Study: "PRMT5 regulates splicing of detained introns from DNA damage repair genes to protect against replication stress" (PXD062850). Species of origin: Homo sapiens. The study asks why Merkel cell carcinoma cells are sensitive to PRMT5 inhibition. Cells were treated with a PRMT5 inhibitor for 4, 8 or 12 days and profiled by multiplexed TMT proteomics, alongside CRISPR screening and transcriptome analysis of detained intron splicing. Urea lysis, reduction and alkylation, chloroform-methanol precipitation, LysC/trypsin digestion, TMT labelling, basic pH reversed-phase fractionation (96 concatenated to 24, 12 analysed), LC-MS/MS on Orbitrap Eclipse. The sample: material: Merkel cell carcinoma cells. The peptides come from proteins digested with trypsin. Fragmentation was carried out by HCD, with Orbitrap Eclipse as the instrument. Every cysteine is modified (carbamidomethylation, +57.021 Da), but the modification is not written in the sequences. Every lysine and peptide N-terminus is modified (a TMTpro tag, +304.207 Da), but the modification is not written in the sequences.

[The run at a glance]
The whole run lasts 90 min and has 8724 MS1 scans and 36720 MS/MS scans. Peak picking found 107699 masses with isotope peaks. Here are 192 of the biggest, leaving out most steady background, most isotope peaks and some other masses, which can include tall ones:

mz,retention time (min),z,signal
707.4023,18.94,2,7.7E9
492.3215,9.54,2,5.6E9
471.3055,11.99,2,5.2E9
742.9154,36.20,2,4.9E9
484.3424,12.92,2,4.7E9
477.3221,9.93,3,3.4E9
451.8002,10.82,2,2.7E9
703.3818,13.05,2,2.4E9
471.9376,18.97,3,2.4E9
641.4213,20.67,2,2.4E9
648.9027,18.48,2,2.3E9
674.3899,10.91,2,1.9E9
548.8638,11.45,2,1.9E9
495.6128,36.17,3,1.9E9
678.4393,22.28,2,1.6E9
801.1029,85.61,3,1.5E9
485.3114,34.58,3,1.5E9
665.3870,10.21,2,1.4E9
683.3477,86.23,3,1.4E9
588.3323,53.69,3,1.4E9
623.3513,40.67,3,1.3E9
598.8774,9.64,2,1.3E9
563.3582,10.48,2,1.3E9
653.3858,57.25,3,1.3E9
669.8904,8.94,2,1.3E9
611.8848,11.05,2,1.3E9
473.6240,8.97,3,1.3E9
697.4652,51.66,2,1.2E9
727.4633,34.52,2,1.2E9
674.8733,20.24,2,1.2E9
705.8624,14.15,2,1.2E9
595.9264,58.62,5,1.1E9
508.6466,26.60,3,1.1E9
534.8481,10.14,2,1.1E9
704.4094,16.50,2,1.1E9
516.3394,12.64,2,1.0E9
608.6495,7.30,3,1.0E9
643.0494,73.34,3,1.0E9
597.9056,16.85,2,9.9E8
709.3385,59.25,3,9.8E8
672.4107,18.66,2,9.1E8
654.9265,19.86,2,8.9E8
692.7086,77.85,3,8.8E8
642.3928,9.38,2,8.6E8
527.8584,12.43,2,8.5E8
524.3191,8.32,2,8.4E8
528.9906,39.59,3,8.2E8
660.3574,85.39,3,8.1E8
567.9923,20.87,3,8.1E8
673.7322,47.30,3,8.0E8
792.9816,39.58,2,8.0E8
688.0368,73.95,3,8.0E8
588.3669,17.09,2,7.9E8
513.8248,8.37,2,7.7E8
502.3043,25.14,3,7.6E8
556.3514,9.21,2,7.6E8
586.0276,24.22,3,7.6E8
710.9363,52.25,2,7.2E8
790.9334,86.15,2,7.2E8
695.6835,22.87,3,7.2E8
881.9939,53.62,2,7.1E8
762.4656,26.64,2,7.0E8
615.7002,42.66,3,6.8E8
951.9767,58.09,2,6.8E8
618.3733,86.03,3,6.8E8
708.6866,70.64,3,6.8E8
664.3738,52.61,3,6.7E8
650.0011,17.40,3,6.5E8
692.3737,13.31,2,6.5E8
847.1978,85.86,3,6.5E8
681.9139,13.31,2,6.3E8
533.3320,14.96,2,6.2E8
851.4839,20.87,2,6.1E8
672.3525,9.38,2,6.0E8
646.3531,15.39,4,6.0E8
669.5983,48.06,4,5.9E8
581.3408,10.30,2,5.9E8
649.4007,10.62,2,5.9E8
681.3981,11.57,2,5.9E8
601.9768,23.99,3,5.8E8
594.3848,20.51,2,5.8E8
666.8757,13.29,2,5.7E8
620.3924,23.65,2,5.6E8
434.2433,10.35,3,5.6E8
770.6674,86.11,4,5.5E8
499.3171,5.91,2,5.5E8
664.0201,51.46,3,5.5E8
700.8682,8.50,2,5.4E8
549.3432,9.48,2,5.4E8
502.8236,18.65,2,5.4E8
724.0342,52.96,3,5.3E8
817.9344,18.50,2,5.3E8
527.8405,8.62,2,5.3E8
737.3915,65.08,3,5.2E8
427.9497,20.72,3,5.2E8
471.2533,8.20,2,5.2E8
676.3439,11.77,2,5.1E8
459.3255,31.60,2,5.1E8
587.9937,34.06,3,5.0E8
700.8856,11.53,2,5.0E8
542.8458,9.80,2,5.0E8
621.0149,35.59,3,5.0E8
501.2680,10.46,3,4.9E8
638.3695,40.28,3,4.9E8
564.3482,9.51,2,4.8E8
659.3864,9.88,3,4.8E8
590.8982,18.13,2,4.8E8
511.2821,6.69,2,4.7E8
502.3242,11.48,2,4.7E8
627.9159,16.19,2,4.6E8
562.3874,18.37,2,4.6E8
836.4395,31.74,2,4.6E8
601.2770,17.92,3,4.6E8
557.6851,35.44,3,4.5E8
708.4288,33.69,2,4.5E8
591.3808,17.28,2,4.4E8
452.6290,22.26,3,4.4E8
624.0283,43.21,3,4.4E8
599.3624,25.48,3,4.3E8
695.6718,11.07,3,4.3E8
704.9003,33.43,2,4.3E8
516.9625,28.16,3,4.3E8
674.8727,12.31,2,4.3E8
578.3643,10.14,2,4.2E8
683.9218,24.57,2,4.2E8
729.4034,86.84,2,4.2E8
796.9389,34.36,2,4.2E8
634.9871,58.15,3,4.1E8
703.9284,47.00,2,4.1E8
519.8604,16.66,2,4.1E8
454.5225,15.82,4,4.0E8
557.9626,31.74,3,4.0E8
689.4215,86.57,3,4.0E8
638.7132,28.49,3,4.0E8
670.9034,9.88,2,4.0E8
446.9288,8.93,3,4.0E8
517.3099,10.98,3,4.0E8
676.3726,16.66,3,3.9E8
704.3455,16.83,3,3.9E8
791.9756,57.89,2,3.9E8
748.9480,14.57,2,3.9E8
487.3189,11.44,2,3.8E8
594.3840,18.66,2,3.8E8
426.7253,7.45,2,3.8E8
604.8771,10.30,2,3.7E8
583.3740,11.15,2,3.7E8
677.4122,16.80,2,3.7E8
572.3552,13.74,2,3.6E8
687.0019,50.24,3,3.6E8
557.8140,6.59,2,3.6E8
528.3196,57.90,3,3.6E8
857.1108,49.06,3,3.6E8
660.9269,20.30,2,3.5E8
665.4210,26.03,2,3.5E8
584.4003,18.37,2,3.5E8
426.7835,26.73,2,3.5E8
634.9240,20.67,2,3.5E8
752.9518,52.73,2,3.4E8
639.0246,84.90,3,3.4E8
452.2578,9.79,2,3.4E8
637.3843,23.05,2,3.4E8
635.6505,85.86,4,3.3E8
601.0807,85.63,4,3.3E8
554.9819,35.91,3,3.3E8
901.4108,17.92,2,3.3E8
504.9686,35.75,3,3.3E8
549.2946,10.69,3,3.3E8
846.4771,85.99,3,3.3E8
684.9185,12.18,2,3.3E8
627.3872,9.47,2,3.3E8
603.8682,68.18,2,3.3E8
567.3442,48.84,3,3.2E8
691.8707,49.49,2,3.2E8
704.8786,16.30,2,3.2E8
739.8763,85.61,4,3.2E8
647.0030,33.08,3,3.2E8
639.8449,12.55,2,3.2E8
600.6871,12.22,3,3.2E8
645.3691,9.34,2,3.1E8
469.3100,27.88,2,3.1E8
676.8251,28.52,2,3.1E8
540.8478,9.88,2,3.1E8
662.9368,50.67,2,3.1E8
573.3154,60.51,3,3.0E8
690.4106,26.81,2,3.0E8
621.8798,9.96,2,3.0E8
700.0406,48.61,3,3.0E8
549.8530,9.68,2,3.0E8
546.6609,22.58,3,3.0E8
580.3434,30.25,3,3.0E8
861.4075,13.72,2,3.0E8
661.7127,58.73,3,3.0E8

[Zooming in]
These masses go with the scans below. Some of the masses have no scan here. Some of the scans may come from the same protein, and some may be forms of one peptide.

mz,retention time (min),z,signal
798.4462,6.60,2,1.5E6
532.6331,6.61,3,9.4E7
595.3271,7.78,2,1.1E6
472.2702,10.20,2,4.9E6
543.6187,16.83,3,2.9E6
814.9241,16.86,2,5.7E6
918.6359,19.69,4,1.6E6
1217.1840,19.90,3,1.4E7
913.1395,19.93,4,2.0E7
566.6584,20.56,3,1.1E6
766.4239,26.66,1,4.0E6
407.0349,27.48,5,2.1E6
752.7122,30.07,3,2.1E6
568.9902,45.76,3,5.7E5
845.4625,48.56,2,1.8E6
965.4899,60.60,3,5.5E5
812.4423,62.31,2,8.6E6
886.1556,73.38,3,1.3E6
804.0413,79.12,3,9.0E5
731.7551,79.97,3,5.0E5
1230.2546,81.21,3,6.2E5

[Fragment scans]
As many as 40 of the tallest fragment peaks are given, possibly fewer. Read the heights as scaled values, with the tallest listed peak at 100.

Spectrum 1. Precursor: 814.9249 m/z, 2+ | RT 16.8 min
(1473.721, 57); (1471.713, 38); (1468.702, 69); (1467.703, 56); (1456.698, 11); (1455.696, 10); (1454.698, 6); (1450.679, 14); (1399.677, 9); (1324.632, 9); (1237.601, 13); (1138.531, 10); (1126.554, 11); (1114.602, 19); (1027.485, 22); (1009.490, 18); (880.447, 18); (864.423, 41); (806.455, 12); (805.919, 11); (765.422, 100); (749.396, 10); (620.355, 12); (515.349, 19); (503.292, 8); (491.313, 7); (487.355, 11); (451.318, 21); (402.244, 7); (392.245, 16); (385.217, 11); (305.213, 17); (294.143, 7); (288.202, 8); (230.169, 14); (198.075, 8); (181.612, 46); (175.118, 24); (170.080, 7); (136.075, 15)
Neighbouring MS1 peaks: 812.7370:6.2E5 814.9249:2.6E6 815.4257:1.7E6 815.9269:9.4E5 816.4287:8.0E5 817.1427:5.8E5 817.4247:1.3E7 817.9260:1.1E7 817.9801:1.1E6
Suggested sequence: SVEEDYVTNIR [confident, 99%]
Peak labels:
175.12,y(1)
288.20,y(2)
402.24,y(3)
503.29,y(4)
765.42,y(6)
880.45,y(7)
1009.49,y(8)
1138.53,y(9)
1237.60,y(10)
392.25,b(1)
491.31,b(2)
620.36,b(3)
749.40,b(4)
864.42,b(5)
1027.49,b(6)
1126.55,b(7)
385.22,y(3)-NH3
805.92,parent-H2O 2+
136.08,immonium Y
305.21,intact tag

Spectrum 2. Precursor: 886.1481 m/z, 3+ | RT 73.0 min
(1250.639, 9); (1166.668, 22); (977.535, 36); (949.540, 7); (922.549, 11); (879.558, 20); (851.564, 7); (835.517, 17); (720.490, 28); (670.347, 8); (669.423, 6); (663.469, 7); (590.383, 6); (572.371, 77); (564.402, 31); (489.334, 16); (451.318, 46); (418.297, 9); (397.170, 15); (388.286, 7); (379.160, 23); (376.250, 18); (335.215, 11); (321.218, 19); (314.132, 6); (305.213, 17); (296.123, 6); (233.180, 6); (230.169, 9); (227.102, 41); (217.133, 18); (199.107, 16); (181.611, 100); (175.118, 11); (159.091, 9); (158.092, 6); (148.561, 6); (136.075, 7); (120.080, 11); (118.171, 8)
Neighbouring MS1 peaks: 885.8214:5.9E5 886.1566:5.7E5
Suggested sequence: unassigned

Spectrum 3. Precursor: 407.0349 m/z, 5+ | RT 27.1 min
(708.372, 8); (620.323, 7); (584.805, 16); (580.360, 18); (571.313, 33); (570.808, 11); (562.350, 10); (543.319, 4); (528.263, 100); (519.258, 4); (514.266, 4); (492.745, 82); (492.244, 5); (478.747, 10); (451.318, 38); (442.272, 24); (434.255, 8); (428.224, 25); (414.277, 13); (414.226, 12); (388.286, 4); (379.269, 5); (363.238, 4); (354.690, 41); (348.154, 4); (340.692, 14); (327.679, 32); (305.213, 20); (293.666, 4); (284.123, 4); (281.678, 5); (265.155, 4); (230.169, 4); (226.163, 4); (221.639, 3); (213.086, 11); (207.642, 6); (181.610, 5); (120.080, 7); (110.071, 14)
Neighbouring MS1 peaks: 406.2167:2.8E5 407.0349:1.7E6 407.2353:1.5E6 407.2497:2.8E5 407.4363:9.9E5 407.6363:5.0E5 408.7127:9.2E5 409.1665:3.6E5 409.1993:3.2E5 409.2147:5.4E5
Suggested sequence: EHHFEAIALVEK [confident, 99%]
Peak labels:
451.32,y(1)
226.16,y(1) 2+
580.36,y(2)
434.26,b(1)
571.31,b(2)
708.37,b(3)
354.69,b(3) 2+
428.22,b(4) 2+
492.75,b(5) 2+
528.26,b(6) 2+
584.81,b(7) 2+
620.32,b(8) 2+
562.35,y(2)-H2O
281.68,y(2)-H2O 2+
519.26,b(6)-H2O 2+
543.32,a(2)
348.15,internal FEA
110.07,immonium H
120.08,immonium F
305.21,intact tag

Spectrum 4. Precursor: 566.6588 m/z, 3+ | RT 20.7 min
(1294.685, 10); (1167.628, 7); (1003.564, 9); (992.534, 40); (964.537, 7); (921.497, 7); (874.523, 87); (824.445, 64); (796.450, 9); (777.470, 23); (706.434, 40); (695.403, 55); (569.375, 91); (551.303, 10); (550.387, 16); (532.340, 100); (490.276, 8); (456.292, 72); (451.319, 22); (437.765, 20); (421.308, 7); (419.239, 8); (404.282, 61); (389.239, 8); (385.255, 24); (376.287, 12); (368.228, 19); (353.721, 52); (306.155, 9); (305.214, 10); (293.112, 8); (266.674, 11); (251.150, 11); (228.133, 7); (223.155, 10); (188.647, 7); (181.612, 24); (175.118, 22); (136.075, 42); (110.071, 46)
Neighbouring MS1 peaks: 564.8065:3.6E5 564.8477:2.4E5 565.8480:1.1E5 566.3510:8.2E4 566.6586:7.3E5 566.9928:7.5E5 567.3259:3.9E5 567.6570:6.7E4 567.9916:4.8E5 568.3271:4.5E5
Suggested sequence: VQYEPAHLAPLR [confident, 99%]
Peak labels:
175.12,y(1)
385.26,y(3)
456.29,y(4)
569.38,y(5)
706.43,y(6)
353.72,y(6) 2+
777.47,y(7)
389.24,y(7) 2+
874.52,y(8)
437.77,y(8) 2+
1003.56,y(9)
1294.69,y(11)
404.28,b(1)
532.34,b(2)
695.40,b(3)
824.45,b(4)
921.50,b(5)
992.53,b(6)
368.23,y(3)-NH3
376.29,a(1)
796.45,a(4)
964.54,a(6)
223.16,internal HL-CO
251.15,internal HL
293.11,internal YE
306.16,internal PAH
419.24,internal PAHL
490.28,internal PAHLA
110.07,immonium H
136.08,immonium Y
305.21,intact tag

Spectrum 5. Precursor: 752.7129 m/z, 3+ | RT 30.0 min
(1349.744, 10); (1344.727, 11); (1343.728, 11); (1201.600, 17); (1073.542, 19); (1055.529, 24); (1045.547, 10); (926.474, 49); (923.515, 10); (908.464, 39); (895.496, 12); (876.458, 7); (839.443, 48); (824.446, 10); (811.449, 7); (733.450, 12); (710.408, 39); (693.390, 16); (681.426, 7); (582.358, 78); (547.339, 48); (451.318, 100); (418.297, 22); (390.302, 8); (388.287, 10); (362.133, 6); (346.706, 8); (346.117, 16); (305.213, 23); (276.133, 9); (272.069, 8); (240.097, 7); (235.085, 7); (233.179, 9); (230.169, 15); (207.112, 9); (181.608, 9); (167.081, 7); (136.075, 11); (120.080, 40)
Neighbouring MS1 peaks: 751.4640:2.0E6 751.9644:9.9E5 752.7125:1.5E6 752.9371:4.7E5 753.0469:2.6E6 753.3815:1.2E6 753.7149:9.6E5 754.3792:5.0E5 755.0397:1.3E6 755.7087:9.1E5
Suggested sequence: LEYESFQCGQQMK [confident, 99%]
Peak labels:
451.32,y(1)
582.36,y(2)
895.50,y(5)
1055.53,y(6)
418.30,b(1)
547.34,b(2)
710.41,b(3)
839.44,b(4)
926.47,b(5)
1073.54,b(6)
1201.60,b(7)
693.39,y(3)-NH3
908.46,b(5)-H2O
390.30,a(1)
811.45,a(4)
1045.55,a(6)
276.13,internal FQ
346.12,internal QCG
120.08,immonium F
136.08,immonium Y
305.21,intact tag

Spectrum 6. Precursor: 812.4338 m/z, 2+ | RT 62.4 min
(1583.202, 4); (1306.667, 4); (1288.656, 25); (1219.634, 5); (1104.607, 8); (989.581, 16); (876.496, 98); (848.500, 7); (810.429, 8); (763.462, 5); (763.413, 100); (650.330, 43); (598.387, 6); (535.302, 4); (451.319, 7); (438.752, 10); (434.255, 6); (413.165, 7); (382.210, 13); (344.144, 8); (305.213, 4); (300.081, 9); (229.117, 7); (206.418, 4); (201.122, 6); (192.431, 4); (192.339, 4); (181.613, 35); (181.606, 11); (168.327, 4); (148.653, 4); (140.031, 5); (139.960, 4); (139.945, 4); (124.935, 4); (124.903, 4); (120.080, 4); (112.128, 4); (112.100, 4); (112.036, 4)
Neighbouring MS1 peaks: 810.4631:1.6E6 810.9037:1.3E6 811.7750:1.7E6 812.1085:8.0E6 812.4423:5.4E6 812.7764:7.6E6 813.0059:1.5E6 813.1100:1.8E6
Suggested sequence: ETDLLLDDSLVS [confident, 99%]
Peak labels:
434.26,b(1)
535.30,b(2)
650.33,b(3)
763.41,b(4)
876.50,b(5)
989.58,b(6)
1104.61,b(7)
1219.63,b(8)
1306.67,b(9)
1288.66,b(9)-H2O
848.50,a(5)
201.12,internal SL
229.12,internal DL
344.14,internal LDD
305.21,intact tag

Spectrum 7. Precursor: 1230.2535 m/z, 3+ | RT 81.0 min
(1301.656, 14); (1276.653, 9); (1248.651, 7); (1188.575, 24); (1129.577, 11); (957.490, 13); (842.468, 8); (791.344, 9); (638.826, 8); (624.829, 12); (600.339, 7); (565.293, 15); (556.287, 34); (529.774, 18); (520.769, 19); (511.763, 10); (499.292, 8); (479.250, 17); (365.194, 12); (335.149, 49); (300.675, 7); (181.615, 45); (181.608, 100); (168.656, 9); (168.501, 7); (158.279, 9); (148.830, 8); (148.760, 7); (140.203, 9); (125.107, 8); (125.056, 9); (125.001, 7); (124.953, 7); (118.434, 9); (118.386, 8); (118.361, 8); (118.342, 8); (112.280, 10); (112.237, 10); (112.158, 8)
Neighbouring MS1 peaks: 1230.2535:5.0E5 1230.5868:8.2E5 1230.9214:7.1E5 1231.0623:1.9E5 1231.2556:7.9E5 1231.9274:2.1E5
Suggested sequence: GHTELDTAFMYSDGQSETILGGLGLGLGGGDCR [fairly confident, 90%]
Peak labels:
335.15,y(2)
791.34,y(8)
1188.58,y(13)
1301.66,y(14)
499.29,b(2)
600.34,b(3)
300.68,b(3) 2+
365.19,b(4) 2+
842.47,b(5)
957.49,b(6)
479.25,b(6) 2+
529.77,b(7) 2+
1129.58,b(8)
565.29,b(8) 2+
1276.65,b(9)
638.83,b(9) 2+
520.77,b(7)-H2O 2+
556.29,b(8)-H2O 2+
1248.65,a(9)

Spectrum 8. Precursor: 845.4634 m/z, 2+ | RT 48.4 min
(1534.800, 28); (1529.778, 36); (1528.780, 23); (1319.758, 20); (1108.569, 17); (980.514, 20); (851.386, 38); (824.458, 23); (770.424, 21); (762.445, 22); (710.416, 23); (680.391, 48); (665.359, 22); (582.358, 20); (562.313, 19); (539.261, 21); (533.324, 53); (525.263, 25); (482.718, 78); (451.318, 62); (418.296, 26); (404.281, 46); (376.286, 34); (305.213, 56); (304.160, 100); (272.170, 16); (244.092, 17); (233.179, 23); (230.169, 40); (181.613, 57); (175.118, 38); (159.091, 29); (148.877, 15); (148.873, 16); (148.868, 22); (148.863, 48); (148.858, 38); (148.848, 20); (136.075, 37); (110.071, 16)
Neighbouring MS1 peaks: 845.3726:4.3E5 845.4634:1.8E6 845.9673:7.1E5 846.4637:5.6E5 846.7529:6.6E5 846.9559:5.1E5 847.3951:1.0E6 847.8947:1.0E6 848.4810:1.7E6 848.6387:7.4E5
Suggested sequence: VEFWNQMK [confident, 99%]
Peak labels:
451.32,y(1)
582.36,y(2)
710.42,y(3)
824.46,y(4)
404.28,b(1)
533.32,b(2)
680.39,b(3)
980.51,b(5)
1108.57,b(6)
376.29,a(1)
159.09,immonium W
305.21,intact tag

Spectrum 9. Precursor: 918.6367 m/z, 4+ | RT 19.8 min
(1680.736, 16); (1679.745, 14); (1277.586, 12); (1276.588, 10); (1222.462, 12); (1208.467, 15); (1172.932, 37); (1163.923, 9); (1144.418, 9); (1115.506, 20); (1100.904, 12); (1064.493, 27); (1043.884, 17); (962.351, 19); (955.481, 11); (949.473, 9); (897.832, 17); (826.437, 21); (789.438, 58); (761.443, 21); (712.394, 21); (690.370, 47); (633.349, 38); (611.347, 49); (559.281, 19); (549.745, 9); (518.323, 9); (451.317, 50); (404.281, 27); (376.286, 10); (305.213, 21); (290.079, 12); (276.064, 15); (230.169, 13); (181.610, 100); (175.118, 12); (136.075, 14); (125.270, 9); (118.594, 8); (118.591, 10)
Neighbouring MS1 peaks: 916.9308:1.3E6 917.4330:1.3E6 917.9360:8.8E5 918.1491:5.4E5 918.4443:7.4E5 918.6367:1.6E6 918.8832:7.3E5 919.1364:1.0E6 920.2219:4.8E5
Suggested sequence: VNDGVCDCCDGTDEYNSGVICENTCK, carrying a sodium ion in place of a proton (+21.982 Da) at an undetermined site [fairly confident, 90%]
Peak labels:
451.32,y(1)
611.35,y(2)
712.39,y(3)
826.44,y(4)
955.48,y(5)
1115.51,y(6)
404.28,b(1)
518.32,b(2)
633.35,b(3)
690.37,b(4)
789.44,b(5)
949.47,b(6)
1064.49,b(7)
549.75,y(6)-NH3 2+
376.29,a(1)
761.44,a(5)
276.06,internal CD
290.08,internal CE
136.08,immonium Y
305.21,intact tag

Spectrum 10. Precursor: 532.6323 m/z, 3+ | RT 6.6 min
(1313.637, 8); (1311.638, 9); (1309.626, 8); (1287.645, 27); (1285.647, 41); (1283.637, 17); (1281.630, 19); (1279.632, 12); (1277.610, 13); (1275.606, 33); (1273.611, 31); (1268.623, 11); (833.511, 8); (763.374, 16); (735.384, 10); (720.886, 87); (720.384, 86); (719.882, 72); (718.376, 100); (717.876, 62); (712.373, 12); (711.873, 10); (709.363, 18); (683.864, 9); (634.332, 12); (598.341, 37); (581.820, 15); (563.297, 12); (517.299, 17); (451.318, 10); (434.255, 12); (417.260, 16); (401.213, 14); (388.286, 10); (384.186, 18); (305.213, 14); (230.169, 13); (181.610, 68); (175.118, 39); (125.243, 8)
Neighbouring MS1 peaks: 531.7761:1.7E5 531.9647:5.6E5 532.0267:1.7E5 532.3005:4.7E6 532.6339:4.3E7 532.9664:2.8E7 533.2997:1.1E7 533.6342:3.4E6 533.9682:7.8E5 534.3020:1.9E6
Suggested sequence: EEAEKPER [confident, 99%]
Peak labels:
175.12,y(1)
401.21,y(3)
833.51,y(4)
417.26,y(4) 2+
517.30,y(6) 2+
581.82,y(7) 2+
434.26,b(1)
563.30,b(2)
634.33,b(3)
763.37,b(4)
598.34,b(5) 2+
384.19,y(3)-NH3
735.38,a(4)
305.21,intact tag

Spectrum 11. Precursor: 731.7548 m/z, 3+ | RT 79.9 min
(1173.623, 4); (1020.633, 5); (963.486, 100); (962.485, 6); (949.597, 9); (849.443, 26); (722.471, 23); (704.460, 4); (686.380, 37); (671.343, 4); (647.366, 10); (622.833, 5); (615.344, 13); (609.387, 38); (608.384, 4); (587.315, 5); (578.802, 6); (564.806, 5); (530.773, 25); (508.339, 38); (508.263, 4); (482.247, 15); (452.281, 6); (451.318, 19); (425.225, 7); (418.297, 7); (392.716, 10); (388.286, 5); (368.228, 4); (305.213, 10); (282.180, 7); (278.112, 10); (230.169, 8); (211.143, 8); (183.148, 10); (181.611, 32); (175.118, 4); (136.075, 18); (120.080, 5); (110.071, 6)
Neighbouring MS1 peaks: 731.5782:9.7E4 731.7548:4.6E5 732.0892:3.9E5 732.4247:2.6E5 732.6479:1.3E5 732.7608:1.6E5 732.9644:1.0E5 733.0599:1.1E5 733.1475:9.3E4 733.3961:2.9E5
Suggested sequence: FYAYNPLAGGLLTGK [confident, 99%]
Peak labels:
451.32,y(1)
508.34,y(2)
609.39,y(3)
722.47,y(4)
949.60,y(7)
1020.63,y(8)
452.28,b(1)
615.34,b(2)
686.38,b(3)
849.44,b(4)
963.49,b(5)
1173.62,b(7)
704.46,y(4)-H2O
183.15,internal PL-CO
211.14,internal PL
278.11,internal YN
282.18,internal PLA
120.08,immonium F
136.08,immonium Y
305.21,intact tag

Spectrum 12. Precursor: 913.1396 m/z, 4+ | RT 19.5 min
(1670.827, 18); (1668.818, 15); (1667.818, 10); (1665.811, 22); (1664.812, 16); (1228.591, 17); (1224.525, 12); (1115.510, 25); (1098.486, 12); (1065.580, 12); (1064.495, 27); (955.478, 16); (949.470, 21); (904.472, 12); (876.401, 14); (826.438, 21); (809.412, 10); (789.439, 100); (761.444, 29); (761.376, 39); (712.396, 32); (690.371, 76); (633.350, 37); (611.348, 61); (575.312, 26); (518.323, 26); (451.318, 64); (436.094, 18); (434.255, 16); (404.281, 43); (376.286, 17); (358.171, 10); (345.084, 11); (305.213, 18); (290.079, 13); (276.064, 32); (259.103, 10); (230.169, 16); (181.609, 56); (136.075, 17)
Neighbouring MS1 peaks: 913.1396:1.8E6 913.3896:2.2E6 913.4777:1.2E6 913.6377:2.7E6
Against scan 9, the neutral mass is about 21.99 Da lighter. Shared peaks include scan 9's b(6), b(7), y(1), y(2), y(3), y(4), y(5) and y(6).
Suggested sequence: VNDGVCDCCDGTDEYNSGVICENTCK [confident, 99%]
Peak labels:
451.32,y(1)
611.35,y(2)
712.40,y(3)
826.44,y(4)
955.48,y(5)
1115.51,y(6)
1228.59,y(7)
404.28,b(1)
518.32,b(2)
633.35,b(3)
690.37,b(4)
789.44,b(5)
949.47,b(6)
1064.50,b(7)
1224.53,b(8)
809.41,y(4)-NH3
1098.49,y(6)-NH3
376.29,a(1)
761.44,a(5)
259.10,internal NSG
276.06,internal CD
290.08,internal CE
358.17,internal NSGV
436.09,internal CDC
136.08,immonium Y
305.21,intact tag

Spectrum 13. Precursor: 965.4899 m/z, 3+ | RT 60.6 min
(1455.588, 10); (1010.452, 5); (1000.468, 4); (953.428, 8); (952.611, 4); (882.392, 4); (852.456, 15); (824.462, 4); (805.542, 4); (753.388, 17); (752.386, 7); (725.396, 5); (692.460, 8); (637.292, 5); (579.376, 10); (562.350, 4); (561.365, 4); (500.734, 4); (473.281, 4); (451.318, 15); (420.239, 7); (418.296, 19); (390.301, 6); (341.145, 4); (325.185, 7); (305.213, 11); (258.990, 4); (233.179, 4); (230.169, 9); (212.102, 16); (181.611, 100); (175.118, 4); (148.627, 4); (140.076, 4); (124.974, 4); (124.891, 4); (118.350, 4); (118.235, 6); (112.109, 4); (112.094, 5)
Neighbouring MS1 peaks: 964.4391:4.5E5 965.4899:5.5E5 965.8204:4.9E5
Suggested sequence: DCGSTGAGTDNDPNIYFLIQK [confident, 99%]
Peak labels:
451.32,y(1)
579.38,y(2)
692.46,y(3)
805.54,y(4)
952.61,y(5)
753.39,y(18) 3+
420.24,b(1)
637.29,b(3)
882.39,b(6)
953.43,b(7)
1010.45,b(8)
1455.59,b(12)
561.37,y(2)-H2O
562.35,y(2)-NH3
325.19,internal PNI
305.21,intact tag

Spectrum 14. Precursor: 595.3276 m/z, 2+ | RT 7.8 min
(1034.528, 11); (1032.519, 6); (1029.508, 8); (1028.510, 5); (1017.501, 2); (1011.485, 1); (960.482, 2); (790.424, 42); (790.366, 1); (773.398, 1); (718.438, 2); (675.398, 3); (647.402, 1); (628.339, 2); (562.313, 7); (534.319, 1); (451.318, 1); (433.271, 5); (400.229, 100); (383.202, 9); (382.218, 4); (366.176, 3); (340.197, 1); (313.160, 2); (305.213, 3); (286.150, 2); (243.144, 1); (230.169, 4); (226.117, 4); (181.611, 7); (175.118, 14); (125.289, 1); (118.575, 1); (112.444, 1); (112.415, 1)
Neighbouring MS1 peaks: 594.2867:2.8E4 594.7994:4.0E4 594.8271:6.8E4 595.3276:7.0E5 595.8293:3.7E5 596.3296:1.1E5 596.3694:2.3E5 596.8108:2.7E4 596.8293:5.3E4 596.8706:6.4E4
Suggested sequence: QELDPQR [fairly confident, 95%]
Peak labels:
175.12,y(1)
400.23,y(3)
628.34,y(5)
433.27,b(1)
562.31,b(2)
675.40,b(3)
790.42,b(4)
286.15,y(2)-NH3
382.22,y(3)-H2O
383.20,y(3)-NH3
773.40,b(4)-NH3
534.32,a(2)
647.40,a(3)
226.12,internal PQ
305.21,intact tag

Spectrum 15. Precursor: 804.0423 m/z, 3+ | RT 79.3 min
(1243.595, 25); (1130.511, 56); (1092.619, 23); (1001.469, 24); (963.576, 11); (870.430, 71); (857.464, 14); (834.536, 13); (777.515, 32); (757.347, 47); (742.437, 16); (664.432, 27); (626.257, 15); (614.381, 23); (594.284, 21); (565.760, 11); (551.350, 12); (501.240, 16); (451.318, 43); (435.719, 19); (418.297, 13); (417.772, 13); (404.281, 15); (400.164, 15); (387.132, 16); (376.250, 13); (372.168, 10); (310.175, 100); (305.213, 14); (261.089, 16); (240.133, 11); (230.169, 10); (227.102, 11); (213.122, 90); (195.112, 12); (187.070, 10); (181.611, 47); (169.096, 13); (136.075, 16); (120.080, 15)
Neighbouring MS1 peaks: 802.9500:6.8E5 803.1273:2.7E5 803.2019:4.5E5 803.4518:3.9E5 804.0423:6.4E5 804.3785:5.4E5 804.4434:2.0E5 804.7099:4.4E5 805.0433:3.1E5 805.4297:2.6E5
Suggested sequence: CEYLMELMTPAACPEPPP [fairly confident, 90%]
Peak labels:
213.12,y(2)
310.18,y(3)
594.28,b(2)
757.35,b(3)
870.43,b(4)
1001.47,b(5)
1130.51,b(6)
1243.60,b(7)
195.11,y(2)-H2O
169.10,internal PA
227.10,internal PE
240.13,internal PAA
261.09,internal ME
387.13,internal CPE
400.16,internal PAAC
626.26,internal PAACPE
136.08,immonium Y
305.21,intact tag

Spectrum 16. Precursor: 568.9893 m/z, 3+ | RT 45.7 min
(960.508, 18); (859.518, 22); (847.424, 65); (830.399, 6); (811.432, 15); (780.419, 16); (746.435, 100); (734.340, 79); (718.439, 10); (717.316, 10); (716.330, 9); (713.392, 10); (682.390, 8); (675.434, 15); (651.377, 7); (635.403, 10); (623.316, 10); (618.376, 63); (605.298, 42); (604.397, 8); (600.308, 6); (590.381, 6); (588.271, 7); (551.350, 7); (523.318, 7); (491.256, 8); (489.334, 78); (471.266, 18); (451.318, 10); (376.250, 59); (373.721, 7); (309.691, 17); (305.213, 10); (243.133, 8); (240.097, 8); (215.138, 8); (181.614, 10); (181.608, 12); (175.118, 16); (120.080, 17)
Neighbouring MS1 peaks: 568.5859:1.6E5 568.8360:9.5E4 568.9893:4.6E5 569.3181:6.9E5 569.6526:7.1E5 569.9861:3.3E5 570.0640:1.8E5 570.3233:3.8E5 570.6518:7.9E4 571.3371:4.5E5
Suggested sequence: AFQELVLEPAQR [confident, 99%]
Peak labels:
175.12,y(1)
471.27,y(4)
600.31,y(5)
713.39,y(6)
376.25,b(1)
523.32,b(2)
651.38,b(3)
780.42,b(4)
120.08,immonium F
305.21,intact tag

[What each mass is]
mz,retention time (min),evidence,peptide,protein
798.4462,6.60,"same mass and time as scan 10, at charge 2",EEAEKPER,PRKCSH
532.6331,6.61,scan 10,EEAEKPER,PRKCSH
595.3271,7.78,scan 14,QELDPQR,BEND3
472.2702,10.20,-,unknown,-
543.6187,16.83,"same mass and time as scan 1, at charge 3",SVEEDYVTNIR,DNAJB14
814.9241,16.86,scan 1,SVEEDYVTNIR,DNAJB14
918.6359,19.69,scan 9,"VNDGVCDCCDGTDEYNSGVICENTCK plus a sodium ion in place of a proton (+21.982 Da), site not determined",PRKCSH
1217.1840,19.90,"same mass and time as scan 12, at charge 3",VNDGVCDCCDGTDEYNSGVICENTCK,PRKCSH
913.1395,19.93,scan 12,VNDGVCDCCDGTDEYNSGVICENTCK,PRKCSH
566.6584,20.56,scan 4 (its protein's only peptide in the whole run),VQYEPAHLAPLR,ZBTB18 (rests on one peptide)
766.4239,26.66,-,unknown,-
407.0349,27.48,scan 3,EHHFEAIALVEK,AKR7A2
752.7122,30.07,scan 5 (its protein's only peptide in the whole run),LEYESFQCGQQMK,GOLM2 (rests on one peptide)
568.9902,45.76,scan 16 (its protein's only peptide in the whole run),AFQELVLEPAQR,NBEAL2 (rests on one peptide)
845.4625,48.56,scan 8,VEFWNQMK,TMEM101
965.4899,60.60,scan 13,DCGSTGAGTDNDPNIYFLIQK,BEND3
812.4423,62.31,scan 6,ETDLLLDDSLVS,PRDX5
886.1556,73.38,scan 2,unknown,-
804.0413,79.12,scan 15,CEYLMELMTPAACPEPPP,PRKCSH
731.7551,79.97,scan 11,FYAYNPLAGGLLTGK,AKR7A2 (or a close relative)
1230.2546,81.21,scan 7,GHTELDTAFMYSDGQSETILGGLGLGLGGGDCR,AKR7A2

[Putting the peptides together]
- Scans 3, 7 and 11: 3 peptides of Aflatoxin B1 aldehyde reductase member 2 (AKR7A2, O43488). These scans cover residues 67-99, 222-236 and 267-278 of its 359 residues. 1 of the peptides could also come from a close relative.
- Scans 9, 10, 12 and 15: 3 peptides of Glucosidase 2 subunit beta (PRKCSH, P14314). These scans cover residues 92-117, 181-188 and 500-517 of its 528 residues.
- Scans 13 and 14: 2 peptides of BEN domain-containing protein 3 (BEND3, Q5T5X7). These scans cover residues 178-198 and 441-447 of its 828 residues.